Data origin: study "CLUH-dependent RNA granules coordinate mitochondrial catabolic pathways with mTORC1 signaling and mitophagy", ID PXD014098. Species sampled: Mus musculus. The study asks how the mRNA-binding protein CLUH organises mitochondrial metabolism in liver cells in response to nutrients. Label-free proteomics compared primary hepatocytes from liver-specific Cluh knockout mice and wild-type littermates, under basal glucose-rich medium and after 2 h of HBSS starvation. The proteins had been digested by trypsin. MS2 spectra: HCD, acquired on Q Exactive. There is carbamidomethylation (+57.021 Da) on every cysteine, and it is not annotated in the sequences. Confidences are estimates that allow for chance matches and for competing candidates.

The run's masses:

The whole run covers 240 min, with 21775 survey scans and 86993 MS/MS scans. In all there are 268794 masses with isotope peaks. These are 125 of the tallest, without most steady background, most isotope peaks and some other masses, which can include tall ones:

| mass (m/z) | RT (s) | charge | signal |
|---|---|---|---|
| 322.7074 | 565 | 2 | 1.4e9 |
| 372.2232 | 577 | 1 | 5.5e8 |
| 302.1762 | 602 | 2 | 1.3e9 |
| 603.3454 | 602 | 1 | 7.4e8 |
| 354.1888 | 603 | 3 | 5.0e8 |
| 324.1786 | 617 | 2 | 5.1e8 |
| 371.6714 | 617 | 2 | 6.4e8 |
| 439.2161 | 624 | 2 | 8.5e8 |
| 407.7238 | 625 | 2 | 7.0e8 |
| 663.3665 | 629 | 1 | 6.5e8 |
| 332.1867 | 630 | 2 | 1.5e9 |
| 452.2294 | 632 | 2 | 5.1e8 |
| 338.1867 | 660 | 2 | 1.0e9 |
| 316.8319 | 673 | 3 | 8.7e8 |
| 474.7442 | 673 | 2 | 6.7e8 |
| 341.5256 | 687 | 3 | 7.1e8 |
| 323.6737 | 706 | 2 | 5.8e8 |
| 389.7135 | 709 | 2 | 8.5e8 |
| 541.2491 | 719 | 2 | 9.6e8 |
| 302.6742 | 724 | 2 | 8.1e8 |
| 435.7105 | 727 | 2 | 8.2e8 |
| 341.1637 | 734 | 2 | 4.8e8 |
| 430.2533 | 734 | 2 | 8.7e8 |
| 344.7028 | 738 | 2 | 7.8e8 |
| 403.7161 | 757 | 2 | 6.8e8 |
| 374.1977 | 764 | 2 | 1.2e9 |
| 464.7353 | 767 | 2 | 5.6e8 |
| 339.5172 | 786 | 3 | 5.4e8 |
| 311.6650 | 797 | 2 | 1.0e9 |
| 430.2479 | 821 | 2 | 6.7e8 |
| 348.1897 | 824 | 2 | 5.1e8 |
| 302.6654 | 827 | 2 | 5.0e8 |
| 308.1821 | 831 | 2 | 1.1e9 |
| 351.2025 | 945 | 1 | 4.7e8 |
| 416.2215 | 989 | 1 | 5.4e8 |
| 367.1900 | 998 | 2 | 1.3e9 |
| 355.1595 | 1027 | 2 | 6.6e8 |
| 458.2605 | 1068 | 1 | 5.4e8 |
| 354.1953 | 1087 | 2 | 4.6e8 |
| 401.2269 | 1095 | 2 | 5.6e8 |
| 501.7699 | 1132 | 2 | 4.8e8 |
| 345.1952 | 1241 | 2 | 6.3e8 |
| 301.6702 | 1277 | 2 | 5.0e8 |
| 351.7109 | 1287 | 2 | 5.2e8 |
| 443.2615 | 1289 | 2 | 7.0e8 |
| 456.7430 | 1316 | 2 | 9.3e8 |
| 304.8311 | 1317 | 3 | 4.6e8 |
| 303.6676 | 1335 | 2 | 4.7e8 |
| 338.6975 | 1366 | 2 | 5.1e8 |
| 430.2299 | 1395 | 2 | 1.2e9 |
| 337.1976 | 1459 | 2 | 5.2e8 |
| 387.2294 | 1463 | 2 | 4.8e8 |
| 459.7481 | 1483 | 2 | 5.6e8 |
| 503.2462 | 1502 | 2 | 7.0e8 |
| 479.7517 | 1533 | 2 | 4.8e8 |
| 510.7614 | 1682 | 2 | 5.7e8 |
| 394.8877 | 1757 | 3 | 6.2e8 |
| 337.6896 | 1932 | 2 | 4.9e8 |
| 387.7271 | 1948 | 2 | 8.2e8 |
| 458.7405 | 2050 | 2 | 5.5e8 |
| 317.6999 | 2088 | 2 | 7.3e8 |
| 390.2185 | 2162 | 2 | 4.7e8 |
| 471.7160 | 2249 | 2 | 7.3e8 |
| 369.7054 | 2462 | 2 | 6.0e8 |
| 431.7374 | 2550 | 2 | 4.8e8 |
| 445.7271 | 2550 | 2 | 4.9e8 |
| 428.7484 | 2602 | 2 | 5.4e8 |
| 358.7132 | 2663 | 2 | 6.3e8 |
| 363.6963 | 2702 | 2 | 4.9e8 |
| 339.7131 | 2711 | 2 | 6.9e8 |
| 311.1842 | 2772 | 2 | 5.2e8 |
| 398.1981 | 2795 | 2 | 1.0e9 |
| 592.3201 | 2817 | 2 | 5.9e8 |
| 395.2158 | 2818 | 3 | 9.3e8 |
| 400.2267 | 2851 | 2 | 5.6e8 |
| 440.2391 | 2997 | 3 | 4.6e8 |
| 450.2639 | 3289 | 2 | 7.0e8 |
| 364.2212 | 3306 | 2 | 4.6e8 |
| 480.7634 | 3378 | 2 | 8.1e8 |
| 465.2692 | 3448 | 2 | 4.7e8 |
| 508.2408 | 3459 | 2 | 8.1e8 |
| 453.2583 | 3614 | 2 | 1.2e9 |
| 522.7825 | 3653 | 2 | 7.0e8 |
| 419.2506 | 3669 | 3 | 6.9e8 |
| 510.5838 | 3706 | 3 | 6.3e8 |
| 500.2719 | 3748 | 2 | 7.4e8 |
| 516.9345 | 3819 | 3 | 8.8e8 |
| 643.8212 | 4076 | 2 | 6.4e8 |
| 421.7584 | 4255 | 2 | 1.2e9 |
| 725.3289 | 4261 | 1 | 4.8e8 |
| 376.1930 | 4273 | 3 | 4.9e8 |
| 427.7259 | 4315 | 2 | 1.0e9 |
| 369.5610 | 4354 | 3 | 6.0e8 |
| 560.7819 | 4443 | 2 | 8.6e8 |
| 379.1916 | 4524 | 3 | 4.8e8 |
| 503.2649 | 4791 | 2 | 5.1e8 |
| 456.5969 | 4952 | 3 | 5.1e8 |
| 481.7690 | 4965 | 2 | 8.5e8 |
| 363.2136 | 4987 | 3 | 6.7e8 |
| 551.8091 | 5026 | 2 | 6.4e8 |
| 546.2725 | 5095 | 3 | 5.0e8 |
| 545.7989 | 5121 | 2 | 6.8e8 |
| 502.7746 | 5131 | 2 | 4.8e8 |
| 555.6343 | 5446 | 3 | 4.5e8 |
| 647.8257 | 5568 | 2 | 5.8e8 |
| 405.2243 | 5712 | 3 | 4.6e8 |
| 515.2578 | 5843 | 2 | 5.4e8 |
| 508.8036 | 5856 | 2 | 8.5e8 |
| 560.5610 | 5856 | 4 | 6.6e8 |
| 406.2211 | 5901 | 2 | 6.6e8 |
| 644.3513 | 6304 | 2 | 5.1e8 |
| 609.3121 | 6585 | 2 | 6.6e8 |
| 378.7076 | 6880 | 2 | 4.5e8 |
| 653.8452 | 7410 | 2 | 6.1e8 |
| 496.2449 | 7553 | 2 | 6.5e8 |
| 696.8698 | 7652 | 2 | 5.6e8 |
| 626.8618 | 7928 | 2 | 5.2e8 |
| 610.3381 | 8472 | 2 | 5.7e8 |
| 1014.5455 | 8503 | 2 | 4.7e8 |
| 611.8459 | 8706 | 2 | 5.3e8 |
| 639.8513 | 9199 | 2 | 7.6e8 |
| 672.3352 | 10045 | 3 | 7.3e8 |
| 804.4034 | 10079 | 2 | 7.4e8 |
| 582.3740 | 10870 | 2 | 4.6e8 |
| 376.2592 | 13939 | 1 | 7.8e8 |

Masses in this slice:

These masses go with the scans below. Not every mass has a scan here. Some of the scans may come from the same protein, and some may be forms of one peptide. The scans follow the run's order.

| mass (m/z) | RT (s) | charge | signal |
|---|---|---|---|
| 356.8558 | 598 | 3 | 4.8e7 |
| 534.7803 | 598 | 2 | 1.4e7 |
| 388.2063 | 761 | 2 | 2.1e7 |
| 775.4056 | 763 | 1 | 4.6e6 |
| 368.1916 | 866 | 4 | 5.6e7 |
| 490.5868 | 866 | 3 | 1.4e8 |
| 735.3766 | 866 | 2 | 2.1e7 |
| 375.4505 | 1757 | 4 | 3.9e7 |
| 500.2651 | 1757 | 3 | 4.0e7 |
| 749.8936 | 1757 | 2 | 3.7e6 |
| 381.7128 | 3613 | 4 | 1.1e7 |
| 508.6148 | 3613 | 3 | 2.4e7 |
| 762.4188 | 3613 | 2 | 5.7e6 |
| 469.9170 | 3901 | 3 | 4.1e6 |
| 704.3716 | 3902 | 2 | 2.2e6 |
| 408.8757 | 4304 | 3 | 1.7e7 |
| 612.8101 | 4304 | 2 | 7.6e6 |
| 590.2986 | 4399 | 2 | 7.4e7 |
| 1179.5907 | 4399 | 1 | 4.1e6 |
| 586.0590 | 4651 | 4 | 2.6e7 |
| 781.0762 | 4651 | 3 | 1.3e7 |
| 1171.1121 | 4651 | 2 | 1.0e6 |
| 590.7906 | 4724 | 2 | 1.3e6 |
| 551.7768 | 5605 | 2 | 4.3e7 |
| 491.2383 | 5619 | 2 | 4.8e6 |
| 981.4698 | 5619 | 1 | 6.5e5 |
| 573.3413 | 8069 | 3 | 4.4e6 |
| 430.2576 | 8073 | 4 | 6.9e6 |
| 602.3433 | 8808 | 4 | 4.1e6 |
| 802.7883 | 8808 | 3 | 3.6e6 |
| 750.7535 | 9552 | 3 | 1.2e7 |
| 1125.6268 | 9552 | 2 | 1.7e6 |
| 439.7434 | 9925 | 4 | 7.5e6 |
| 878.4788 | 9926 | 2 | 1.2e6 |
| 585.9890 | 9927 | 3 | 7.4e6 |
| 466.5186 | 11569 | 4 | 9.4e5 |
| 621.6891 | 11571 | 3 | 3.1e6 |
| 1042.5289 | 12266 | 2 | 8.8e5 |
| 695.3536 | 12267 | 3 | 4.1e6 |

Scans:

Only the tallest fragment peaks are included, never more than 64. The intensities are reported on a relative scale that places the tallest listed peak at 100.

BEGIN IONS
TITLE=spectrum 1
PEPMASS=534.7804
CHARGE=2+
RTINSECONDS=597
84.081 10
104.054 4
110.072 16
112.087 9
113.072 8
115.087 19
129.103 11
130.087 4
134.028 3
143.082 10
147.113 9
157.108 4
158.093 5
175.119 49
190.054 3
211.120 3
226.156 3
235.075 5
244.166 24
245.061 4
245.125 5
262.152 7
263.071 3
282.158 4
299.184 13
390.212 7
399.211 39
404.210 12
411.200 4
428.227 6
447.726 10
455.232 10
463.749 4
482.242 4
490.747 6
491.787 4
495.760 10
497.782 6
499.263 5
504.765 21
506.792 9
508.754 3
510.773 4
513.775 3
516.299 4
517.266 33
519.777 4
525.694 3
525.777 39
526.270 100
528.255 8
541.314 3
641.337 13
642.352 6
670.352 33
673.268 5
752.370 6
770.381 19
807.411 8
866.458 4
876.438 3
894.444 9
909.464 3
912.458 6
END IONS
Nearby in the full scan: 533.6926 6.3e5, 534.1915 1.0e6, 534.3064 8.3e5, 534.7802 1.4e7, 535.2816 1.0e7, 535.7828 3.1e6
Top candidate: AARELEHSR [99%]
Source protein: ATPase family AAA domain-containing protein 3A (Atad3a, Q925I1)
Fragment assignments: 526.270 [parent-NH3^2+], 175.119 [y1], 525.777 [parent-H2O^2+], 399.211 [y3], 670.352 [b6], 115.087 [a2], 770.381 [y6], 110.072 [H immonium], 299.184 [b3], 641.337 [y5], 404.210 [b7^2+], 447.726 [b8^2+], 143.082 [b2], 455.232 [y7-NH3^2+], 112.087 [R-NH3 immonium], 894.444 [b8], 807.411 [b7], 528.255 [y4], 262.152 [y2], 428.227 [b4], 752.370 [y6-H2O], 490.747 [y8-NH3^2+], 158.093 [y1-NH3], 499.263 [y8^2+], 245.125 [y2-NH3], 411.200 [b4-NH3], 157.108 [y1-H2O], 463.749 [y7^2+], 282.158 [b3-NH3], 909.464 [y7-NH3], 541.314 [b5], 876.438 [b8-H2O]

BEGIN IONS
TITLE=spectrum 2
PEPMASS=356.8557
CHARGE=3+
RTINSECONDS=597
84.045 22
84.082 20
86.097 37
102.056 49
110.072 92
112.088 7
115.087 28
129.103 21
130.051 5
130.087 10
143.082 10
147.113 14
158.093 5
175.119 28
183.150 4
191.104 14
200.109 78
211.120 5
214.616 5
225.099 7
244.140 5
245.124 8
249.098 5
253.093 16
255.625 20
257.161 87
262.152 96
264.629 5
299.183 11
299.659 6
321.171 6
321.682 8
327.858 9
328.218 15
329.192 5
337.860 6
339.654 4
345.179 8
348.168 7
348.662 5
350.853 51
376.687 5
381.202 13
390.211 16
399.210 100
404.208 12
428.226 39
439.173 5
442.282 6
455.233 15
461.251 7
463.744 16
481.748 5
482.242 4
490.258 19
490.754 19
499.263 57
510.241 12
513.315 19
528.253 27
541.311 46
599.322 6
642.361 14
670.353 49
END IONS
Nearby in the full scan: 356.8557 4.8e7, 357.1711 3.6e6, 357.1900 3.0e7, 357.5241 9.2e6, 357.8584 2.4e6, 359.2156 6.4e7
Same neutral mass as scan 1, in a different charge state and at about the same time. The peaks in common include scan 1's b6, b7^2+, y1, y2, y3, y4, y7^2+ and y8^2+.
Top candidate: AARELEHSR [99%]
Source protein: ATPase family AAA domain-containing protein 3A (Atad3a, Q925I1)
Fragment assignments: 399.210 [y3], 262.152 [y2], 110.072 [H immonium], 200.109 [y3^2+], 499.263 [y8^2+], 350.853 [parent-H2O^3+], 670.353 [b6], 102.056 [E immonium], 541.311 [b5], 428.226 [b4], 86.097 [L/I immonium], 175.119 [y1], 115.087 [a2], 528.253 [y4], 84.045 [E-H2O immonium], 255.625 [y4-H2O^2+], 490.754 [y8-NH3^2+], 490.258 [y8-H2O^2+], 513.315 [a5], 463.744 [y7^2+], 455.233 [y7-NH3^2+], 191.104 [y3-H2O^2+], 642.361 [a6], 381.202 [y3-H2O], 510.241 [y4-H2O], 404.208 [b7^2+], 299.183 [b3], 143.082 [b2], 245.124 [y2-NH3], 112.088 [R-NH3 immonium], 225.099 [int HS], 321.171 [y5^2+], 214.616 [b4^2+], 244.140 [y2-H2O], 158.093 [y1-NH3], 264.629 [y4^2+], 376.687 [y6-H2O^2+]

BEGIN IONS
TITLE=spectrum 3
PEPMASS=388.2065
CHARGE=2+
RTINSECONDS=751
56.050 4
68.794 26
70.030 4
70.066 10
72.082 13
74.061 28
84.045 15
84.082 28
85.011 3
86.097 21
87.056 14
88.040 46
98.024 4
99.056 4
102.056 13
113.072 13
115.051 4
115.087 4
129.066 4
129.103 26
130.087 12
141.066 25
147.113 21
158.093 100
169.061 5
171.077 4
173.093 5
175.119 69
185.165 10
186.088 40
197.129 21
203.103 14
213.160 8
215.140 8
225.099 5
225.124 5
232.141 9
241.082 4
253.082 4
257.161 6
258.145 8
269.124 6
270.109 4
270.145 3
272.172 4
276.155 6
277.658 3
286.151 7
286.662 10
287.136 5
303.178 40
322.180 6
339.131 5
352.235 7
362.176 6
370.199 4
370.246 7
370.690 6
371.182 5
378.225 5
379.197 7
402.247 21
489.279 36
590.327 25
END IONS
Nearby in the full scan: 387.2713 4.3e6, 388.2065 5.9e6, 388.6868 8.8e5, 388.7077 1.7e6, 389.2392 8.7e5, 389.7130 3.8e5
Top candidate: NATSVAGR [99%]
Source protein: ATPase family AAA domain-containing protein 3A (Atad3a, Q925I1)
Fragment assignments: 158.093 [a2], 175.119 [y1], 186.088 [b2], 303.178 [y3], 489.279 [y5], 74.061 [T immonium], 590.327 [y6], 402.247 [y4], 87.056 [a1], 72.082 [V immonium], 286.662 [y6-H2O^2+], 232.141 [y2], 258.145 [int SVA], 286.151 [y3-NH3], 322.180 [y7-H2O^2+], 269.124 [b3-H2O], 173.093 [int AT], 287.136 [b3], 169.061 [b2-NH3], 129.066 [int AG], 270.109 [b3-NH3]

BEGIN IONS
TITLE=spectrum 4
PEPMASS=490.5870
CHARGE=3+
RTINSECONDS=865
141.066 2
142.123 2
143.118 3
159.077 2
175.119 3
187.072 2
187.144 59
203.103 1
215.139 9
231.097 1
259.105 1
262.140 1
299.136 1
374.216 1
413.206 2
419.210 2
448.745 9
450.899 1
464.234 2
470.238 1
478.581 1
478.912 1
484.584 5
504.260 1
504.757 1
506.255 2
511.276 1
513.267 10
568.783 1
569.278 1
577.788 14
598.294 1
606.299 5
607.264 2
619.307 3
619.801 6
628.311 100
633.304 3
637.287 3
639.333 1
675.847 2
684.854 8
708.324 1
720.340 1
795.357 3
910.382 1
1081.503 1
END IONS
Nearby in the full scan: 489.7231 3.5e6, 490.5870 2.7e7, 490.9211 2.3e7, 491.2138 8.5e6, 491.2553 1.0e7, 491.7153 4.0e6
Top candidate: TLTEETRQHQAR [99%]
Source protein: ATPase family AAA domain-containing protein 3A (Atad3a, Q925I1)
Fragment assignments: 628.311 [y10^2+], 187.144 [a2], 577.788 [y9^2+], 513.267 [y8^2+], 215.139 [b2], 448.745 [y7^2+], 684.854 [y11^2+], 619.801 [y10-NH3^2+], 484.584 [parent-H2O^3+], 619.307 [y10-H2O^2+], 175.119 [y1], 675.847 [y11-H2O^2+], 419.210 [y10^3+], 569.278 [y9-NH3^2+], 639.333 [y5], 568.783 [y9-H2O^2+], 203.103 [int TE-CO], 231.097 [int TE], 511.276 [y4], 504.757 [y8-NH3^2+], 504.260 [y8-H2O^2+], 374.216 [y3]

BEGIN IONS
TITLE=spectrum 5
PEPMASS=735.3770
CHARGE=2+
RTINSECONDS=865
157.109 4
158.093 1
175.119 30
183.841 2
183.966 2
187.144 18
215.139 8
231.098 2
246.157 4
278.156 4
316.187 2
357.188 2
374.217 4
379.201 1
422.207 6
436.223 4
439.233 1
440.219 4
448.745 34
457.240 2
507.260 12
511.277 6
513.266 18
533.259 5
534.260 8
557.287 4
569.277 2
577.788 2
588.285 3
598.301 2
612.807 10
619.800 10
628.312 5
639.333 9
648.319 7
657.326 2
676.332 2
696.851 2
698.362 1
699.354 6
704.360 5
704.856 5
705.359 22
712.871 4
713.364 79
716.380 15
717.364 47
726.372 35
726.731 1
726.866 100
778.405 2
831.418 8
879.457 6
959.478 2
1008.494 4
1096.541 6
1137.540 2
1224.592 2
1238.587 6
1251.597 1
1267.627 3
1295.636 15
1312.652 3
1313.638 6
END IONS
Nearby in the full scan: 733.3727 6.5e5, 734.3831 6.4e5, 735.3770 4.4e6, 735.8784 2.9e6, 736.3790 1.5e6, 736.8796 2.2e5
Same neutral mass as scan 4, in a different charge state and at about the same time. Shared peaks include that scan's y1, y3, y4, y5, y7^2+, y8^2+, y9^2+ and y10^2+.
Top candidate: TLTEETRQHQAR [99%]
Source protein: ATPase family AAA domain-containing protein 3A (Atad3a, Q925I1)
Fragment assignments: 726.866 [parent-NH3^2+], 726.372 [parent-H2O^2+], 448.745 [y7^2+], 175.119 [y1], 513.266 [y8^2+], 187.144 [a2], 1295.636 [b11], 612.807 [b10^2+], 619.800 [y10-NH3^2+], 639.333 [y5], 215.139 [b2], 831.418 [b7], 648.319 [b11^2+], 1096.541 [b9], 511.277 [y4], 1238.587 [y10-NH3], 879.457 [y7-NH3], 628.312 [y10^2+], 1008.494 [y8-NH3], 246.157 [y2], 374.217 [y3], 157.109 [y1-H2O], 569.277 [y9-NH3^2+], 316.187 [b3], 959.478 [b8], 1137.540 [y9-NH3], 1224.592 [b10], 577.788 [y9^2+], 231.098 [int TE], 357.188 [y3-NH3], 778.405 [y6-NH3], 158.093 [y1-NH3]

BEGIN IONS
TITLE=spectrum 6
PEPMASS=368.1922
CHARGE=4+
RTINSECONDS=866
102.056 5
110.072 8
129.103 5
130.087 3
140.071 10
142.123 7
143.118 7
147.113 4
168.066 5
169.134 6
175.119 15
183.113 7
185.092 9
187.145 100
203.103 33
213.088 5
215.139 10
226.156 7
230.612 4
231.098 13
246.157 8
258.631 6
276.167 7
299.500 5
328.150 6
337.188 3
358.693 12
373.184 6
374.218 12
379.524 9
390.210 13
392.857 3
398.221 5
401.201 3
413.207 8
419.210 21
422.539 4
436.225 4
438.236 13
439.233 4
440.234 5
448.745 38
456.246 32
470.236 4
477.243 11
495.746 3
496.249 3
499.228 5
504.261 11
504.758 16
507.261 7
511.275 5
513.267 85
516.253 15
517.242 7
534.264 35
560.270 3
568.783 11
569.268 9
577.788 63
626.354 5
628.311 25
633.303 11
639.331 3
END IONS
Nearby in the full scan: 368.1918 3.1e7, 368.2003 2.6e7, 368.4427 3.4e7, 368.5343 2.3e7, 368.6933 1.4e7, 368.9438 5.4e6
Same neutral mass as scan 5, in a different charge state and at about the same time. Recurring here: that scan's y2, y3, y4, y5, y7^2+, y8^2+, y9^2+ and y10^2+.
Top candidate: TLTEETRQHQAR [99%]
Source protein: ATPase family AAA domain-containing protein 3A (Atad3a, Q925I1)
Fragment assignments: 187.145 [a2], 513.267 [y8^2+], 577.788 [y9^2+], 448.745 [y7^2+], 203.103 [int TE-CO], 628.311 [y10^2+], 419.210 [y10^3+], 504.758 [y8-NH3^2+], 175.119 [y1], 231.098 [int TE], 374.218 [y3], 568.783 [y9-H2O^2+], 504.261 [y8-H2O^2+], 215.139 [b2], 246.157 [y2], 110.072 [H immonium], 299.500 [y7^3+], 213.088 [int TE-H2O], 398.221 [y6^2+], 440.234 [y7-NH3^2+], 102.056 [E immonium], 511.275 [y4], 639.331 [y5]

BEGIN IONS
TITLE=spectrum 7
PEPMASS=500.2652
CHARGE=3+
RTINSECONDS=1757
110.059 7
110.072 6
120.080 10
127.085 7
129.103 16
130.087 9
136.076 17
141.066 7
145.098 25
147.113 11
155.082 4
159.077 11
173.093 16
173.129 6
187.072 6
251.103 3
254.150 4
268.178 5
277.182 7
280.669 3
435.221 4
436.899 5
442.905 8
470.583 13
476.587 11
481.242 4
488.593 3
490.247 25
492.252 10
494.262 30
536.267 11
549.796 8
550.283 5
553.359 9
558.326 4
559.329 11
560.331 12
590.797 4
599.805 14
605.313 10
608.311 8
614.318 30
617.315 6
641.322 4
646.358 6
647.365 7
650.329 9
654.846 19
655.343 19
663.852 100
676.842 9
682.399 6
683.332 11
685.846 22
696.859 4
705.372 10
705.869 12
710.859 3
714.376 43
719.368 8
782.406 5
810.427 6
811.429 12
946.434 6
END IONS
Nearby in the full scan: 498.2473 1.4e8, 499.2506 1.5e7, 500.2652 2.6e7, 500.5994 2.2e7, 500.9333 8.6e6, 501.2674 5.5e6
Top candidate: ATVEREMELRHK [99%]
Source protein: ATPase family AAA domain-containing protein 3A (Atad3a, Q925I1)
Fragment assignments: 663.852 [y10^2+], 714.376 [y11^2+], 614.318 [y9^2+], 494.262 [parent-H2O^3+], 145.098 [a2], 655.343 [y10-NH3^2+], 654.846 [y10-H2O^2+], 173.093 [b2], 129.103 [y1-H2O], 705.869 [y11-NH3^2+], 147.113 [y1], 476.587 [y11^3+], 705.372 [y11-H2O^2+], 605.313 [y9-H2O^2+], 130.087 [y1-NH3], 553.359 [y4], 676.842 [b11^2+], 549.796 [y8^2+], 442.905 [y10^3+], 608.311 [b10^2+], 277.182 [y4^2+], 946.434 [b8], 110.072 [H immonium], 682.399 [y5], 254.150 [b3-H2O], 155.082 [b2-H2O]

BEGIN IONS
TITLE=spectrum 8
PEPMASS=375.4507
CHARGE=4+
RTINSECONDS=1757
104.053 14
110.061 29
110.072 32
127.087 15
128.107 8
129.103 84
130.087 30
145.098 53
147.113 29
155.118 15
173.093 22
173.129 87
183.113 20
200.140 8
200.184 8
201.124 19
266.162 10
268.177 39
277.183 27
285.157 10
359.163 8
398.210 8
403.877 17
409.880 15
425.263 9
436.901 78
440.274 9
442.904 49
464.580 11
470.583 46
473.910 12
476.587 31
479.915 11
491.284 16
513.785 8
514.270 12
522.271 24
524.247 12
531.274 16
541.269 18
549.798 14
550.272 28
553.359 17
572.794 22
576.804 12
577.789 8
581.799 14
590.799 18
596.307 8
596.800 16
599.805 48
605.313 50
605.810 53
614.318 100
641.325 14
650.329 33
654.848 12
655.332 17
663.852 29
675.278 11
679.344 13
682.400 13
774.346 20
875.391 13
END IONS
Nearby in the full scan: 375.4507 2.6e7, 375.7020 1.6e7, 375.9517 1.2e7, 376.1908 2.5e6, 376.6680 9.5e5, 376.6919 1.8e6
The same neutral mass as scan 7, at another charge and at about the same time. Shared peaks include scan 7's y4, y4^2+, y5, y8^2+, y9^2+, y10^2+, y10^3+ and y11^3+.
Top candidate: ATVEREMELRHK [99%]
Source protein: ATPase family AAA domain-containing protein 3A (Atad3a, Q925I1)
Fragment assignments: 614.318 [y9^2+], 173.129 [int TV-CO], 129.103 [y1-H2O], 605.810 [y9-NH3^2+], 145.098 [a2], 605.313 [y9-H2O^2+], 442.904 [y10^3+], 599.805 [b10-NH3^2+], 110.072 [H immonium], 476.587 [y11^3+], 130.087 [y1-NH3], 147.113 [y1], 663.852 [y10^2+], 277.183 [y4^2+], 173.093 [b2], 183.113 [int TV-H2O], 201.124 [int TV], 553.359 [y4], 409.880 [y9^3+], 549.798 [y8^2+], 104.053 [M immonium], 682.400 [y5], 654.848 [y10-H2O^2+], 266.162 [y2-H2O], 440.274 [y3]

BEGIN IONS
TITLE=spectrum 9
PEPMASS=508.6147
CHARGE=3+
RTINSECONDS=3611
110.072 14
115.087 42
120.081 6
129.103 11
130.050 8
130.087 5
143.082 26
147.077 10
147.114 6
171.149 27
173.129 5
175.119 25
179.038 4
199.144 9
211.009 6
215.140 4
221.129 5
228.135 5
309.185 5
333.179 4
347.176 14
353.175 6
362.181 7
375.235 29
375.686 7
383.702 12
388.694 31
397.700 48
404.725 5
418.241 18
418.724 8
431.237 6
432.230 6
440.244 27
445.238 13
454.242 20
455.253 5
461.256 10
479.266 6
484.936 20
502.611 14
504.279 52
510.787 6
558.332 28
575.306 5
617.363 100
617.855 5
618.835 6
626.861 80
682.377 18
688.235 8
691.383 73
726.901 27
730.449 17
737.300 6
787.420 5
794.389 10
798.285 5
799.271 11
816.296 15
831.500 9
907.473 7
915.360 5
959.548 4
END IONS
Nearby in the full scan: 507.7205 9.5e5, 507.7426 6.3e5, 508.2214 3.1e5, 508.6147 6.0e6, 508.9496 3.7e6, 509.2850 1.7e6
Top candidate: AAEHRQTILESIR [99%]
Source protein: ATPase family AAA domain-containing protein 3A (Atad3a, Q925I1)
Fragment assignments: 617.363 [y5], 626.861 [y10^2+], 691.383 [y11^2+], 504.279 [y4], 397.700 [b7^2+], 115.087 [a2], 388.694 [b7-H2O^2+], 375.235 [y3], 558.332 [y9^2+], 726.901 [y12^2+], 143.082 [b2], 175.119 [y1], 484.936 [y12^3+], 454.242 [b8^2+], 418.241 [y10^3+], 682.377 [y11-H2O^2+], 730.449 [y6], 502.611 [parent-H2O^3+], 110.072 [H immonium], 347.176 [b6^2+], 445.238 [b8-H2O^2+], 461.256 [y11^3+], 794.389 [b7], 831.500 [y7], 907.473 [b8], 510.787 [b9^2+], 309.185 [y5^2+], 617.855 [y10-H2O^2+], 575.306 [b10^2+], 215.140 [int TI], 959.548 [y8]

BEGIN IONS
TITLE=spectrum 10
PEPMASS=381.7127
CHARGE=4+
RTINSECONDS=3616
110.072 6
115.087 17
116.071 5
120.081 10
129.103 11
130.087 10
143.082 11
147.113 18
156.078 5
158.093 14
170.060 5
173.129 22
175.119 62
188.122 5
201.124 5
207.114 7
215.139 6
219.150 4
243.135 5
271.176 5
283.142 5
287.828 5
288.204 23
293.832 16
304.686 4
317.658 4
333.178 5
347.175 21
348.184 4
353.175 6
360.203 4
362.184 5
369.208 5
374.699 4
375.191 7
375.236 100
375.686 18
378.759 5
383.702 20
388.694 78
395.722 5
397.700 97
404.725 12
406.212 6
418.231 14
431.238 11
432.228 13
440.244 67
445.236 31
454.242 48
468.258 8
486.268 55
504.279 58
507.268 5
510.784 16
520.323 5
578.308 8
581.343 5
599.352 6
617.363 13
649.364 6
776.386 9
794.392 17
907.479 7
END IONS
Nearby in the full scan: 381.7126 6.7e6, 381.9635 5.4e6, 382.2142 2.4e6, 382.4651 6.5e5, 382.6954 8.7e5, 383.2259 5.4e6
The same neutral mass as scan 9, in a different charge state and at about the same time. Recurring here: that scan's b7^2+, b8, b8^2+, b9^2+, y1, y3, y4 and y5.
Top candidate: AAEHRQTILESIR [99%]
Source protein: ATPase family AAA domain-containing protein 3A (Atad3a, Q925I1)
Fragment assignments: 375.236 [y3], 397.700 [b7^2+], 388.694 [b7-H2O^2+], 175.119 [y1], 504.279 [y4], 486.268 [y4-H2O], 454.242 [b8^2+], 445.236 [b8-H2O^2+], 288.204 [y2], 173.129 [int SI-CO], 347.175 [b6^2+], 115.087 [a2], 794.392 [b7], 510.784 [b9^2+], 158.093 [y1-NH3], 617.363 [y5], 143.082 [b2], 776.386 [b7-H2O], 907.479 [b8], 599.352 [y5-H2O], 215.139 [int TI], 110.072 [H immonium], 271.176 [y2-NH3], 201.124 [int SI], 243.135 [int LE], 188.122 [y3^2+]

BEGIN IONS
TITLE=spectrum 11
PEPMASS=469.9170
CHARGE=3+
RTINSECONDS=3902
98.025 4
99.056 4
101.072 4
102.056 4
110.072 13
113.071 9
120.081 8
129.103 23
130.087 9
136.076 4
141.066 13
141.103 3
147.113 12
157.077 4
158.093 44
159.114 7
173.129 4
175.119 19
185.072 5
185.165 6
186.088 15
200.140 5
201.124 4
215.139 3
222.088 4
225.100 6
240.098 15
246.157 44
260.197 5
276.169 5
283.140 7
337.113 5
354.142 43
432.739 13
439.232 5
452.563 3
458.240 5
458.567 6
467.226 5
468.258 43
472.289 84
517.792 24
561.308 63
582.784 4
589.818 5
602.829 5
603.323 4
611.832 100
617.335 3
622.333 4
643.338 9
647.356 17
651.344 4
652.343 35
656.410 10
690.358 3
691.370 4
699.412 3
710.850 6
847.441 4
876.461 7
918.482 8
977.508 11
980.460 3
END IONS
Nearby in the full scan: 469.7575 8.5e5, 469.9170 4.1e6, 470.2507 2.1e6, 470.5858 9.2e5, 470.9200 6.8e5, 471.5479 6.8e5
Top candidate: NATSVAGRYIEAR [99%]
Source protein: ATPase family AAA domain-containing protein 3A (Atad3a, Q925I1)
Fragment assignments: 611.832 [y11^2+], 561.308 [y10^2+], 246.157 [y2], 158.093 [a2], 468.258 [y8^2+], 517.792 [y9^2+], 175.119 [y1], 647.356 [y12^2+], 186.088 [b2], 432.739 [y7^2+], 918.482 [y8-NH3], 602.829 [y11-H2O^2+], 136.076 [Y immonium], 102.056 [E immonium], 651.344 [y5], 603.323 [y11-NH3^2+], 847.441 [y7-NH3]

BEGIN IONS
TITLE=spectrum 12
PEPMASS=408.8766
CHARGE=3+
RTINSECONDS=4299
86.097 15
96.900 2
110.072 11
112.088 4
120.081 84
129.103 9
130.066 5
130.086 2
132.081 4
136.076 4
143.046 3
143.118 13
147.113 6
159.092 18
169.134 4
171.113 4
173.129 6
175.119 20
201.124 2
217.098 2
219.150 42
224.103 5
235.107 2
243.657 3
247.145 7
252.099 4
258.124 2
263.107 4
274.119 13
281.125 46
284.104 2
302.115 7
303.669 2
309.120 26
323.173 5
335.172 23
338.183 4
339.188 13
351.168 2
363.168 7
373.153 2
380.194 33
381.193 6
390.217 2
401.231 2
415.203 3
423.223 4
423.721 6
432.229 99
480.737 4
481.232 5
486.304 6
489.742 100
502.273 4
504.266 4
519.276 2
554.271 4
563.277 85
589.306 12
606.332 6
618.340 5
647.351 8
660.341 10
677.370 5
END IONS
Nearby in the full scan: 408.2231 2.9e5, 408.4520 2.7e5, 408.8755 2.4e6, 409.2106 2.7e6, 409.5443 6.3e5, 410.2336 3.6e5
Top candidate: VFDWASTSRR [99%]
Source protein: ATPase family AAA domain-containing protein 3A (Atad3a, Q925I1)
Fragment assignments: 489.742 [y8^2+], 432.229 [y7^2+], 563.277 [y9^2+], 120.081 [F immonium], 219.150 [a2], 175.119 [y1], 159.092 [W immonium], 274.119 [int DW-CO], 339.188 [y6^2+], 589.306 [y5-NH3], 660.341 [y6-NH3], 302.115 [int DW], 247.145 [b2], 606.332 [y5], 481.232 [y8-NH3^2+], 677.370 [y6], 423.223 [y7-H2O^2+], 554.271 [y9-H2O^2+], 112.088 [R-NH3 immonium], 502.273 [y4-NH3], 480.737 [y8-H2O^2+], 303.669 [y5^2+], 401.231 [y3-NH3], 373.153 [int DWA], 258.124 [int WA]

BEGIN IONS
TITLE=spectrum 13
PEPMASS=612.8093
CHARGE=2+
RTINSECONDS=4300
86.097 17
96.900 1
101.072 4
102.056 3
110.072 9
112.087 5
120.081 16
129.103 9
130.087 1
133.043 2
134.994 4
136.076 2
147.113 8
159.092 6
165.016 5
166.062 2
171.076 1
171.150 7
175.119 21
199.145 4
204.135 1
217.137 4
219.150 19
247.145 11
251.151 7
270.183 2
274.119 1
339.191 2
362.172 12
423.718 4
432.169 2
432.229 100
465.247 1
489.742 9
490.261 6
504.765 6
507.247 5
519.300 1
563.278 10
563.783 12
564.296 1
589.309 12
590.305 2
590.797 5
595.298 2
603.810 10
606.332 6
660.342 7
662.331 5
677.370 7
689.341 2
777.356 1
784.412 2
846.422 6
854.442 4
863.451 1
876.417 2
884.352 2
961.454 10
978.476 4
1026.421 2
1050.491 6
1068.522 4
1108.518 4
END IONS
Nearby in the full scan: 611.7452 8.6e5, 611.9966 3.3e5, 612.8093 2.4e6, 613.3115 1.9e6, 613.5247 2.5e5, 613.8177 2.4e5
The same neutral mass as scan 12, in a different charge state and at about the same time. Shared peaks include scan 12's b2, y1, y5, y6, y6^2+, y7^2+, y8^2+ and y9^2+.
Top candidate: VFDWASTSRR [99%]
Source protein: ATPase family AAA domain-containing protein 3A (Atad3a, Q925I1)
Fragment assignments: 432.229 [y7^2+], 175.119 [y1], 219.150 [a2], 120.081 [F immonium], 362.172 [b3], 589.309 [y5-NH3], 563.783 [y9^2+ 13C], 247.145 [b2], 961.454 [y8-NH3], 563.278 [y9^2+], 603.810 [parent-H2O^2+], 489.742 [y8^2+], 660.342 [y6-NH3], 677.370 [y6], 159.092 [W immonium], 606.332 [y5], 846.422 [y7-NH3], 112.087 [R-NH3 immonium], 423.718 [y7-NH3^2+], 1108.518 [y9-NH3], 978.476 [y8], 339.191 [y6^2+], 863.451 [y7], 519.300 [y4]

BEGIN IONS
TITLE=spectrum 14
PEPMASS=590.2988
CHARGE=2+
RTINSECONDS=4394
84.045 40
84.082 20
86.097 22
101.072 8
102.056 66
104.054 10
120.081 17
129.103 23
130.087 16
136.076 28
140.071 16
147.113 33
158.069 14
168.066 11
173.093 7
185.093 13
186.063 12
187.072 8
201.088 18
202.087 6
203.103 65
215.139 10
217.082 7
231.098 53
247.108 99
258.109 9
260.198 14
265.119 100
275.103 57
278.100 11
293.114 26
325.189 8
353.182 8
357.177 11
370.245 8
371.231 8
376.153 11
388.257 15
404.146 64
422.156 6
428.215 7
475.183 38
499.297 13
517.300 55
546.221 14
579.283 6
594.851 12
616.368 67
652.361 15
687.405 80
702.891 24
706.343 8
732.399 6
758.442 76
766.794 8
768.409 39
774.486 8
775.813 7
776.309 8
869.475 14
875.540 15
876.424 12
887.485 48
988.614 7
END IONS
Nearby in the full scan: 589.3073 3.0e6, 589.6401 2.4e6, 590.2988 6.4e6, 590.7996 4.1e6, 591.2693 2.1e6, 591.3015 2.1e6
Top candidate: EYEAAVEQLK [99%]
Source protein: ATPase family AAA domain-containing protein 3A (Atad3a, Q925I1)
Fragment assignments: 265.119 [a2], 687.405 [y6], 758.442 [y7], 616.368 [y5], 102.056 [a1], 404.146 [b3-H2O], 275.103 [b2-H2O], 517.300 [y4], 887.485 [y8], 84.045 [E-H2O immonium], 475.183 [b4-H2O], 147.113 [y1], 136.076 [Y immonium], 293.114 [b2], 129.103 [y1-H2O], 86.097 [L/I immonium], 84.082 [K-NH3 immonium], 201.088 [int EA], 130.087 [y1-NH3], 388.257 [y3], 260.198 [y2], 869.475 [y8-H2O], 546.221 [b5-H2O], 357.177 [int VEQ], 258.109 [int EQ], 101.072 [Q immonium], 371.231 [y3-NH3], 370.245 [y3-H2O], 173.093 [int EA-CO], 428.215 [int AVEQ], 422.156 [b3]

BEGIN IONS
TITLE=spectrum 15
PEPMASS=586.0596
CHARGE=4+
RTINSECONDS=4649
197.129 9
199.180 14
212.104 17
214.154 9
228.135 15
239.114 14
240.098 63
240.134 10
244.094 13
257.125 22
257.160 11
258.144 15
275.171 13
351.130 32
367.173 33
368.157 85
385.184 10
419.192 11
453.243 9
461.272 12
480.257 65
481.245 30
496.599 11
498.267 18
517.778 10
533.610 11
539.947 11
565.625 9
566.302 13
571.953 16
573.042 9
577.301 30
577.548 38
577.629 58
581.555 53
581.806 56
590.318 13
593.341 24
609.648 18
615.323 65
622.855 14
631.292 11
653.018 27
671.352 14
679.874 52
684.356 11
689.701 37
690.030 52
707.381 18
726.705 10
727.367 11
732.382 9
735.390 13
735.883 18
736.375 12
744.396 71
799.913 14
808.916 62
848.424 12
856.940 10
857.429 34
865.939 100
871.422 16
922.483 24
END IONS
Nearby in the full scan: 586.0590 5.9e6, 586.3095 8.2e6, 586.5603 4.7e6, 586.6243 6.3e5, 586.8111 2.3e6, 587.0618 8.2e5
Top candidate: QQQLLNEENLRKQEESVQK [99%]
Source protein: ATPase family AAA domain-containing protein 3A (Atad3a, Q925I1)
Fragment assignments: 865.939 [y14^2+], 368.157 [b3-NH3], 744.396 [y12^2+], 480.257 [b4-H2O], 615.323 [y15^3+], 240.098 [b2-NH3], 808.916 [y13^2+], 577.629 [y14^3+], 581.806 [parent-NH3^4+], 581.555 [parent-H2O^4+], 679.874 [y11^2+], 857.429 [y14-NH3^2+], 367.173 [b3-H2O], 481.245 [b4-NH3], 653.018 [y16^3+], 922.483 [y15^2+], 593.341 [b5-H2O], 257.125 [b2], 735.883 [y12-NH3^2+], 707.381 [b6-H2O], 498.267 [b4], 228.135 [int LN], 258.144 [y2-NH3], 239.114 [b2-H2O], 622.855 [y10^2+], 799.913 [y13-H2O^2+], 244.094 [int NE], 735.390 [y12-H2O^2+], 275.171 [y2], 590.318 [y5], 461.272 [y4], 496.599 [y12^3+], 257.160 [y2-H2O], 385.184 [b3], 856.940 [y14-H2O^2+]

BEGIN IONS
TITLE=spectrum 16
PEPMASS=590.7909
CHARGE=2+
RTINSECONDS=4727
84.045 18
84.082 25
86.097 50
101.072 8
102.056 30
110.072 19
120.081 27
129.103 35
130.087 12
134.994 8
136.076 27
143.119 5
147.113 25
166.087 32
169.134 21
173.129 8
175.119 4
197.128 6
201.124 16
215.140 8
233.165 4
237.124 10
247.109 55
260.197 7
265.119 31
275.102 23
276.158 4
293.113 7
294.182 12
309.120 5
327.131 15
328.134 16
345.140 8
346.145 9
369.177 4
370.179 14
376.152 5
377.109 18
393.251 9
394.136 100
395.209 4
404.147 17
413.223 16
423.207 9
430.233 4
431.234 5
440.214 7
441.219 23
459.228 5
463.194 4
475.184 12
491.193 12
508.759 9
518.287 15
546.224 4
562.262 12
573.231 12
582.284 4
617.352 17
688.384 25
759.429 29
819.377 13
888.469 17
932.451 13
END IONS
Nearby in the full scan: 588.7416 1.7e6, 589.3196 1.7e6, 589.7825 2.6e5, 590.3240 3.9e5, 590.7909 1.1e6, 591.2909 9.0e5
Relative to scan 14, the neutral mass is about 0.98 Da heavier. Shared peaks include scan 14's b2, y1 and y2. Shifted by that mass: scan 14's y4 to 518.287, y5 to 617.352, y6 to 688.384, y7 to 759.429, y8 to 888.469.
Top candidate: EYEAAVEQ(+0.98)LK [98%]
Source protein: ATPase family AAA domain-containing protein 3A (Atad3a, Q925I1)
Fragment assignments: 86.097 [L/I immonium], 129.103 [y1-H2O], 265.119 [a2], 102.056 [a1], 759.429 [y7], 136.076 [Y immonium], 688.384 [y6], 84.082 [K-NH3 immonium], 147.113 [y1], 275.102 [b2-H2O], 84.045 [E-H2O immonium], 888.469 [y8], 404.147 [b3-H2O], 617.352 [y5], 518.287 [y4], 130.087 [y1-NH3], 475.184 [b4-H2O], 293.113 [b2], 260.197 [y2], 582.284 [parent-NH3^2+], 546.224 [b5-H2O]

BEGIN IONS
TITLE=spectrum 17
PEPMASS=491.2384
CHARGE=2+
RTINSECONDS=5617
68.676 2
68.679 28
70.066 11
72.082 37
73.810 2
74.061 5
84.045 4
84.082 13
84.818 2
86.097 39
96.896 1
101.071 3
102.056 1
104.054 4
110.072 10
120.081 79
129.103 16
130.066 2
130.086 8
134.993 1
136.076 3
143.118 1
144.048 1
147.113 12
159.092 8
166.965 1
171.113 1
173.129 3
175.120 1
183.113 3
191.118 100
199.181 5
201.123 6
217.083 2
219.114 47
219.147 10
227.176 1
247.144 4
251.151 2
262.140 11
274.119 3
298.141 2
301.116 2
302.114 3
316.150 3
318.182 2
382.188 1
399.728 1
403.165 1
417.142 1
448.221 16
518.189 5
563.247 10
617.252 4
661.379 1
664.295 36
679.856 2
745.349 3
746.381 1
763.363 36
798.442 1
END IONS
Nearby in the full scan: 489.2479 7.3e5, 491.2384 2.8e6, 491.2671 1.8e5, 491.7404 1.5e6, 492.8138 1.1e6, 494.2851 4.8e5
Top candidate: AFVTDWDK [99%]
Source protein: ATPase family AAA domain-containing protein 3A (Atad3a, Q925I1)
Fragment assignments: 191.118 [a2], 120.081 [F immonium], 219.114 [b2], 72.082 [V immonium], 664.295 [y5], 763.363 [y6], 448.221 [y3], 129.103 [y1-H2O], 84.082 [K-NH3 immonium], 147.113 [y1], 262.140 [y2], 563.247 [y4], 130.086 [y1-NH3], 159.092 [W immonium], 201.123 [int VT], 518.189 [int TDWD], 74.061 [T immonium], 247.144 [int FV], 745.349 [y6-H2O], 274.119 [int DW-CO], 316.150 [int VTD], 183.113 [int VT-H2O], 173.129 [int VT-CO], 302.114 [int DW], 318.182 [b3], 298.141 [int VTD-H2O], 217.083 [int TD], 417.142 [int DWD], 382.188 [y6^2+], 403.165 [int TDW]

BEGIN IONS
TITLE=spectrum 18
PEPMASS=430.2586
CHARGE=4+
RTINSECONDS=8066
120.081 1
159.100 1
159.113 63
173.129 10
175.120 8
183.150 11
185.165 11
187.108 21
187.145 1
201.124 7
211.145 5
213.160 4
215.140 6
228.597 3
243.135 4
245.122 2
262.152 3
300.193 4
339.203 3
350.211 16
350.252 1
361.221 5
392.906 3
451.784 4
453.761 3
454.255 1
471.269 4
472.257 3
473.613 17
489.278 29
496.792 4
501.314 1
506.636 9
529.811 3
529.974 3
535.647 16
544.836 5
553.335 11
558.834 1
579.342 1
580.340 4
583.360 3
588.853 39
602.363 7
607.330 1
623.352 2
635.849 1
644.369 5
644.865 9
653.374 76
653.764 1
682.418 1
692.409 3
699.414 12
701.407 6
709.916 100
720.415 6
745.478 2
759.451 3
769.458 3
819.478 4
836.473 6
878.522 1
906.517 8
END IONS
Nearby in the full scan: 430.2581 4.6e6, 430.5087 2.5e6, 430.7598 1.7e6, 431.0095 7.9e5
Top candidate: ISVLEALRHPIQVSR [99%]
Source protein: ATPase family AAA domain-containing protein 3A (Atad3a, Q925I1)
Fragment assignments: 709.916 [y12^2+], 653.374 [y11^2+], 159.113 [int SV-CO], 588.853 [y10^2+], 489.278 [y4], 187.108 [int SV], 473.613 [y12^3+], 350.211 [y6^2+], 535.647 [y14^3+], 699.414 [y6], 553.335 [y9^2+], 183.150 [int PI-CO], 185.165 [int VL-CO], 173.129 [a2], 644.865 [y11-NH3^2+], 506.636 [y13^3+], 175.120 [y1], 602.363 [y5], 201.124 [b2], 215.140 [int LE-CO], 701.407 [y12-NH3^2+], 836.473 [y7], 644.369 [y11-H2O^2+], 361.221 [y3], 211.145 [int PI], 300.193 [b3], 243.135 [int LE], 496.792 [y8^2+], 213.160 [int VL], 580.340 [y10-NH3^2+], 471.269 [y4-H2O], 472.257 [y4-NH3], 392.906 [y10^3+], 262.152 [y2], 759.451 [y13^2+], 339.203 [int PIQ], 245.122 [y2-NH3], 558.834 [b10^2+]

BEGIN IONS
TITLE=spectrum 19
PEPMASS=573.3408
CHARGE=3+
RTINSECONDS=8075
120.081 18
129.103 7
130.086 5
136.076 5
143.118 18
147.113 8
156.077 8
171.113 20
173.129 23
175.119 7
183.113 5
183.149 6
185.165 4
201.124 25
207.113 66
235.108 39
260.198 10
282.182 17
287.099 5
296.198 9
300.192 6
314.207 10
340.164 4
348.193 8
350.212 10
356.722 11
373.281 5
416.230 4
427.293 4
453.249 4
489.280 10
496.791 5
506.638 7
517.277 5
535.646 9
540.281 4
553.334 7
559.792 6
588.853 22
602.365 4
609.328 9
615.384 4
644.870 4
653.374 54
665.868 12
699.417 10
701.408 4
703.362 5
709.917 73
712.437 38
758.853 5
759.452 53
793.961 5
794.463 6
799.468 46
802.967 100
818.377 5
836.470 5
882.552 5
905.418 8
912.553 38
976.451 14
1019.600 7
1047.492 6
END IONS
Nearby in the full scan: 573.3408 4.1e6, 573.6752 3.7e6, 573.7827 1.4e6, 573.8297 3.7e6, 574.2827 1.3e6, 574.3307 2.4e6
The same neutral mass as scan 18, in a different charge state and at about the same time. Shared peaks include that scan's y8^2+, y9^2+, y10^2+, y11^2+, y12^2+, y13^2+, y13^3+ and y14^3+.
Top candidate: ISVLEALRHPIQVSR [99%]
Source protein: ATPase family AAA domain-containing protein 3A (Atad3a, Q925I1)
Fragment assignments: 802.967 [y14^2+], 709.917 [y12^2+], 653.374 [y11^2+], 759.452 [y13^2+], 201.124 [b2], 173.129 [a2], 588.853 [y10^2+], 282.182 [b3-H2O], 350.212 [y6^2+], 489.280 [y4], 699.417 [y6], 535.646 [y14^3+], 553.334 [y9^2+], 506.638 [y13^3+], 175.119 [y1], 1019.600 [b9], 300.192 [b3], 794.463 [y14-H2O^2+ 13C], 496.791 [y8^2+], 836.470 [y7], 183.113 [b2-H2O], 793.961 [y14-H2O^2+], 602.365 [y5], 701.408 [y12-NH3^2+]
Probably co-isolated: SFLSPNQILK, 2+, precursor 573.83. Ions: 147.113 [y1], 235.108 [b2], 260.198 [y2], 348.193 [b3], 373.281 [y3], 615.384 [y5], 712.437 [y6], 799.468 [y7], 912.553 [y8]

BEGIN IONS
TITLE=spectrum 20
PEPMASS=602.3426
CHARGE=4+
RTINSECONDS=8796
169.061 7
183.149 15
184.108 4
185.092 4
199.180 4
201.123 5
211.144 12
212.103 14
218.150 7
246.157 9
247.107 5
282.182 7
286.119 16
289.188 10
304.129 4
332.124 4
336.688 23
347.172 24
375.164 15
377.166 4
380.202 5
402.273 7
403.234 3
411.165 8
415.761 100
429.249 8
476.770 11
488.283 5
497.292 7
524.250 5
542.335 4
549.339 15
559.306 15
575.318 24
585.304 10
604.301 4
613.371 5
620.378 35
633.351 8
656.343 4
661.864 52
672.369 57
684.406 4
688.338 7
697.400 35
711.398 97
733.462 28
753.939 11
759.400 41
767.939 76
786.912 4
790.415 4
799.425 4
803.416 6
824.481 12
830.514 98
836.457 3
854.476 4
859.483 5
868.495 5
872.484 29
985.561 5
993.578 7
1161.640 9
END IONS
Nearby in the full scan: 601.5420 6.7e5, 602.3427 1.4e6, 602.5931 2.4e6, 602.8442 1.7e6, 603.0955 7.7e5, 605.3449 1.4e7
Top candidate: RLVSRPQDALEGVILSPSLEAR [90%]
Source protein: ATPase family AAA domain-containing protein 3A (Atad3a, Q925I1)
Fragment assignments: 711.398 [b13^2+], 767.939 [b14^2+], 672.369 [y6], 661.864 [b12^2+], 759.400 [y7], 872.484 [y8], 575.318 [y5], 336.688 [y6^2+], 824.481 [b15^2+], 476.770 [b8^2+], 246.157 [y2], 633.351 [b11^2+], 201.123 [int LS], 859.483 [b16-NH3^2+], 488.283 [y4], 985.561 [y9], 380.202 [y7^2+], 854.476 [y8-H2O], 185.092 [int SP]

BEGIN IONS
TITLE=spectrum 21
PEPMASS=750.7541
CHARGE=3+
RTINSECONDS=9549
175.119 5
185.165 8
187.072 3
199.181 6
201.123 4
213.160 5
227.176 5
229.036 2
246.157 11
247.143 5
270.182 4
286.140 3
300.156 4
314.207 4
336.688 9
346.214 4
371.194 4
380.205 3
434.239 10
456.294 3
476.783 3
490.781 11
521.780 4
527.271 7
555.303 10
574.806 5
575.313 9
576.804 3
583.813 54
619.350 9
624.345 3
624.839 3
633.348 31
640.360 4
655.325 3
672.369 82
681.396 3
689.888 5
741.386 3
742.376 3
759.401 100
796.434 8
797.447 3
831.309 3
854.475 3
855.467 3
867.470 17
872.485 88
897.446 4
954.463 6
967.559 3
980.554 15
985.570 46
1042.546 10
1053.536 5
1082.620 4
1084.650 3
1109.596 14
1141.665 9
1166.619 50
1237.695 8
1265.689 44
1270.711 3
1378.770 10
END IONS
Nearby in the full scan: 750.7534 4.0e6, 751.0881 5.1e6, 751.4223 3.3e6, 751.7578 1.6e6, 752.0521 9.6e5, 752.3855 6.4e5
Compared with scan 20, the neutral mass is about 156.10 Da lighter. The peaks in common include scan 20's y2, y5, y6, y6^2+, y7, y7^2+, y8 and y9. Shifted by that mass, divided by the ion's charge: scan 20's b11^2+ to 555.303 (b10^2+ here), b12^2+ to 583.813 (b11^2+ here), b13^2+ to 633.348 (b12^2+ here), b14^2+ to 689.888 (b13^2+ here).
Top candidate: LVSRPQDALEGVILSPSLEAR [99%]
Source protein: ATPase family AAA domain-containing protein 3A (Atad3a, Q925I1)
Fragment assignments: 759.401 [y7], 872.485 [y8], 672.369 [y6], 583.813 [b11^2+], 1166.619 [b11], 985.570 [y9], 1265.689 [b12], 633.348 [b12^2+], 867.470 [b8], 980.554 [b9], 1109.596 [b10], 490.781 [b9^2+], 246.157 [y2], 555.303 [b10^2+], 434.239 [b8^2+], 1378.770 [b13], 336.688 [y6^2+], 1141.665 [y11], 575.313 [y5], 1237.695 [a12], 185.165 [a2], 796.434 [b7], 199.181 [int IL-CO], 689.888 [b13^2+], 574.806 [b11-H2O^2+], 175.119 [y1], 213.160 [b2], 227.176 [int IL], 371.194 [int ALEG], 300.156 [int DAL], 270.182 [int GVI], 314.207 [int ILS], 201.123 [int LS], 456.294 [b4], 854.475 [y8-H2O], 741.386 [y7-H2O], 624.345 [b12-H2O^2+], 380.205 [y7^2+], 1270.711 [y12], 742.376 [y7-NH3], 624.839 [b12-NH3^2+], 187.072 [int DA], 967.559 [y9-H2O], 286.140 [int EGV]

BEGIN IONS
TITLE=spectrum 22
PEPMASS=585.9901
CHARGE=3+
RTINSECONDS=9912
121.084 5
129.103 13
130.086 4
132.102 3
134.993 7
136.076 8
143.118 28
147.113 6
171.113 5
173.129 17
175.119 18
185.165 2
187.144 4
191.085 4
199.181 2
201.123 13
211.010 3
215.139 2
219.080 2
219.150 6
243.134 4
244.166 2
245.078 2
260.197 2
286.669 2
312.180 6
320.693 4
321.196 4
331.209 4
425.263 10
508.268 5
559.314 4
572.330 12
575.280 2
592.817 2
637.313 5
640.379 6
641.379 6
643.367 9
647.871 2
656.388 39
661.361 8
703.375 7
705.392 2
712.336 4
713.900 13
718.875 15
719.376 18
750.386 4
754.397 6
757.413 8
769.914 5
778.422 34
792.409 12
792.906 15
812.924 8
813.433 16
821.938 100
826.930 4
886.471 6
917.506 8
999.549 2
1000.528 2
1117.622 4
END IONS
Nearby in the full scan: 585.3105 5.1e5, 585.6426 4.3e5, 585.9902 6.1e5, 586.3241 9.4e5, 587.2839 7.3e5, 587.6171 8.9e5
Top candidate: ISEDLRATLNAFLHR [99%]
Source protein: ATPase family AAA domain-containing protein 3A (Atad3a, Q925I1)
Fragment assignments: 821.938 [y14^2+], 656.388 [y11^2+], 778.422 [y13^2+], 175.119 [y1], 173.129 [a2], 813.433 [y14-NH3^2+], 201.123 [b2], 713.900 [y12^2+], 572.330 [y4], 425.263 [y3], 643.367 [y5], 757.413 [y6], 312.180 [y2], 886.471 [b8], 769.914 [y13-NH3^2+], 187.144 [int TL-CO], 705.392 [y12-NH3^2+], 999.549 [b9], 245.078 [int ED], 286.669 [y4^2+], 215.139 [int TL], 592.817 [b11^2+], 647.871 [y11-NH3^2+]

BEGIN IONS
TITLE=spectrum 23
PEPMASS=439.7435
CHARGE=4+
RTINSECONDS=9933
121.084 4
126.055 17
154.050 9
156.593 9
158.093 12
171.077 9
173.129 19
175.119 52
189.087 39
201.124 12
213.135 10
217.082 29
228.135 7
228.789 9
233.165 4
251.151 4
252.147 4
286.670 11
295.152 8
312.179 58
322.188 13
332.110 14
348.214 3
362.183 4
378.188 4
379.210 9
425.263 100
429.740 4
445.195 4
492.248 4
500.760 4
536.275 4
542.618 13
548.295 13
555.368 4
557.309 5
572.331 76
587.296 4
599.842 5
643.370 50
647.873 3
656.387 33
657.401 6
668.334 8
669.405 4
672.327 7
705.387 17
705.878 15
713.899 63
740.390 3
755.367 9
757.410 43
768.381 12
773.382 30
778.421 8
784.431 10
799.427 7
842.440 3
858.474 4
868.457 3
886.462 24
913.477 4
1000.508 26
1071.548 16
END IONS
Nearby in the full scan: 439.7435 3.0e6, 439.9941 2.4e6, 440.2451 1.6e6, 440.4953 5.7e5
The same neutral mass as scan 22, at another charge and at about the same time. Recurring here: that scan's y3, y4, y4^2+, y5, y6, y11^2+, y12^2+ and y13^2+.
Top candidate: ISEDLRATLNAFLHR [99%]
Source protein: ATPase family AAA domain-containing protein 3A (Atad3a, Q925I1)
Fragment assignments: 425.263 [y3], 572.331 [y4], 713.899 [y12^2+], 312.179 [y2], 175.119 [y1], 643.370 [y5], 757.410 [y6], 189.087 [int SE-CO], 656.387 [y11^2+], 217.082 [int SE], 886.462 [b8], 173.129 [a2], 705.387 [y12-NH3^2+], 332.110 [int SED], 548.295 [y14^3+], 322.188 [y5^2+], 201.124 [b2], 158.093 [y1-NH3], 286.670 [y4^2+], 213.135 [y3^2+], 156.593 [y2^2+], 379.210 [y6^2+], 295.152 [y2-NH3], 778.421 [y13^2+], 228.135 [int LN], 599.842 [y10^2+], 251.151 [int LH], 445.195 [b4], 858.474 [a8], 740.390 [y6-NH3], 647.873 [y11-NH3^2+], 868.457 [b8-H2O]

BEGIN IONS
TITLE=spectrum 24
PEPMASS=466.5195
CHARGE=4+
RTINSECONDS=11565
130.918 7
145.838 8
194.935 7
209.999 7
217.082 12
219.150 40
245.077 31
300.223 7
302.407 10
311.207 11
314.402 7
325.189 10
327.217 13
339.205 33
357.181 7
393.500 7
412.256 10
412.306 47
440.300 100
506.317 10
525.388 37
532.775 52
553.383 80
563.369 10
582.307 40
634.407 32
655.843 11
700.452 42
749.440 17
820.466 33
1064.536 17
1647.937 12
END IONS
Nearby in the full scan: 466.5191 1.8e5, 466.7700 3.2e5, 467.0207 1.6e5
Top candidate: RGLLLFVDEADAFLRK [99%]
Source protein: ATPase family AAA domain-containing protein 3A (Atad3a, Q925I1)
Fragment assignments: 440.300 [b4], 553.383 [b5], 532.775 [y9^2+], 412.306 [a4], 700.452 [b6], 582.307 [y10^2+], 525.388 [a5], 820.466 [y7], 634.407 [y5], 245.077 [int DE], 749.440 [y6], 1064.536 [y9], 327.217 [b3], 217.082 [int DE-CO], 655.843 [y11^2+], 563.369 [y4]

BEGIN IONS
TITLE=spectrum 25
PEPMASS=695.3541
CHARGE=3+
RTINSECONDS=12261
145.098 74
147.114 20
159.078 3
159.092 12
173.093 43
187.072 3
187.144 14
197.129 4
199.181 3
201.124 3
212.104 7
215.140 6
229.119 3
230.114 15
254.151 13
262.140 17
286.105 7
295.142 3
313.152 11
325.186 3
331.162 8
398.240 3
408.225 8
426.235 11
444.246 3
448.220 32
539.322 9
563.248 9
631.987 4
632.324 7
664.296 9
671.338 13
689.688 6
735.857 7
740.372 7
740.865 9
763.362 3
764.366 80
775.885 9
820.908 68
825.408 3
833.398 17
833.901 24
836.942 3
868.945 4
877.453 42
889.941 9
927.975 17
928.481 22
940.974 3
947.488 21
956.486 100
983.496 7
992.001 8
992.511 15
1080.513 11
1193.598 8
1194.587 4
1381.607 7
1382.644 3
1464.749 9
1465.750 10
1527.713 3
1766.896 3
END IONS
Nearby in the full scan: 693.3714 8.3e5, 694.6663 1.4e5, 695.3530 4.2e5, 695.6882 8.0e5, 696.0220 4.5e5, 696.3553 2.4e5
Against scan 17, this peptide measures about 1102.58 Da heavier. Shared peaks include scan 17's y1, y2, y3, y4, y5 and y6.
Top candidate: TAGTLLGEGFRAFVTDWDK [99%]
Source protein: ATPase family AAA domain-containing protein 3A (Atad3a, Q925I1)
Fragment assignments: 956.486 [y17^2+], 764.366 [y13^2+], 145.098 [a2], 820.908 [y14^2+], 173.093 [b2], 877.453 [y15^2+], 448.220 [y3], 928.481 [y16^2+ 13C], 947.488 [b10], 147.114 [y1], 927.975 [y16^2+], 262.140 [y2], 992.511 [y18^2+ 13C], 230.114 [b3], 187.144 [int TL-CO], 671.338 [y11^2+], 159.092 [W immonium], 313.152 [b4-H2O], 426.235 [b5-H2O], 539.322 [b6-H2O], 664.296 [y5], 563.248 [y4], 331.162 [b4], 992.001 [y18^2+], 212.104 [b3-H2O], 735.857 [y12^2+], 983.496 [y18-NH3^2+], 215.140 [int TL], 868.945 [y15-NH3^2+], 197.129 [int TL-H2O], 444.246 [b5], 187.072 [int GE], 201.124 [int VT], 159.078 [int GT], 1527.713 [y13], 763.362 [y6]

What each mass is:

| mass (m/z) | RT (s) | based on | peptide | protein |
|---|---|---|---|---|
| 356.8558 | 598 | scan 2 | AARELEHSR | Atad3a |
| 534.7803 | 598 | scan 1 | AARELEHSR | Atad3a |
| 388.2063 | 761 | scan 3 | NATSVAGR | Atad3a |
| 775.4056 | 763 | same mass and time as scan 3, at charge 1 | NATSVAGR | Atad3a |
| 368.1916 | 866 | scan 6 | TLTEETRQHQAR | Atad3a |
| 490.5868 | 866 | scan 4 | TLTEETRQHQAR | Atad3a |
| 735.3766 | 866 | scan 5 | TLTEETRQHQAR | Atad3a |
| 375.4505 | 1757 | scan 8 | ATVEREMELRHK | Atad3a |
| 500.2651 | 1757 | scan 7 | ATVEREMELRHK | Atad3a |
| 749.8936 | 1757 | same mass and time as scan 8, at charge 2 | ATVEREMELRHK | Atad3a |
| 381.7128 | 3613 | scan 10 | AAEHRQTILESIR | Atad3a |
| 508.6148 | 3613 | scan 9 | AAEHRQTILESIR | Atad3a |
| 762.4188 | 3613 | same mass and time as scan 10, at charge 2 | AAEHRQTILESIR | Atad3a |
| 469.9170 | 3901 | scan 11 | NATSVAGRYIEAR | Atad3a |
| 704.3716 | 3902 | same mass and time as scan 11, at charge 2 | NATSVAGRYIEAR | Atad3a |
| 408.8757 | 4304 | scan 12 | VFDWASTSRR | Atad3a |
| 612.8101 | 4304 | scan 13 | VFDWASTSRR | Atad3a |
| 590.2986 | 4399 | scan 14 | EYEAAVEQLK | Atad3a |
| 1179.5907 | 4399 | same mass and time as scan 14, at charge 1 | EYEAAVEQLK | Atad3a |
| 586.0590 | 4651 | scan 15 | QQQLLNEENLRKQEESVQK | Atad3a |
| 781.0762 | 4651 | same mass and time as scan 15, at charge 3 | QQQLLNEENLRKQEESVQK | Atad3a |
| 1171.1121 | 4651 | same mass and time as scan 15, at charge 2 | QQQLLNEENLRKQEESVQK | Atad3a |
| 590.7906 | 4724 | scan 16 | EYEAAVEQ(+0.98)LK | Atad3a |
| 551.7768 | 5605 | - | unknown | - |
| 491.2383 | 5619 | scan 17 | AFVTDWDK | Atad3a |
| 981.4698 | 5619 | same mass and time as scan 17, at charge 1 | AFVTDWDK | Atad3a |
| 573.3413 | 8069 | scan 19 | ISVLEALRHPIQVSR | Atad3a |
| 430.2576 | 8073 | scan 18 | ISVLEALRHPIQVSR | Atad3a |
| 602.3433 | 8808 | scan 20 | RLVSRPQDALEGVILSPSLEAR | Atad3a |
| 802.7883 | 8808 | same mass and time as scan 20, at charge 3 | RLVSRPQDALEGVILSPSLEAR | Atad3a |
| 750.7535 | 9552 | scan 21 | LVSRPQDALEGVILSPSLEAR | Atad3a |
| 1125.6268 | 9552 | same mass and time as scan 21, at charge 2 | LVSRPQDALEGVILSPSLEAR | Atad3a |
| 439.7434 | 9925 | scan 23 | ISEDLRATLNAFLHR | Atad3a |
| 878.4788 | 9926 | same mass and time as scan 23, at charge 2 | ISEDLRATLNAFLHR | Atad3a |
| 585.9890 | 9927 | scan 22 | ISEDLRATLNAFLHR | Atad3a |
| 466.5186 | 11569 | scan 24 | RGLLLFVDEADAFLRK | Atad3a |
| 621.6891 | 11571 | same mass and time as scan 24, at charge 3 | RGLLLFVDEADAFLRK | Atad3a |
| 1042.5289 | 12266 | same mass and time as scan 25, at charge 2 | TAGTLLGEGFRAFVTDWDK | Atad3a |
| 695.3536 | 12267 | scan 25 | TAGTLLGEGFRAFVTDWDK | Atad3a |

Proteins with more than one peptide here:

- Scans 1, 2, 3, 4, 5, 6, 7, 8, 9, 10, 11, 12, 13, 14, 15, 16, 17, 18, 19, 20, 21, 22, 23, 24 and 25: 16 peptides of ATPase family AAA domain-containing protein 3A (Atad3a, Q925I1). These scans cover residues 60-68, 94-103, 117-128, 146-164, 171-182, 214-245, 265-277, 290-326, 394-418 and 424-438 of its 591 residues.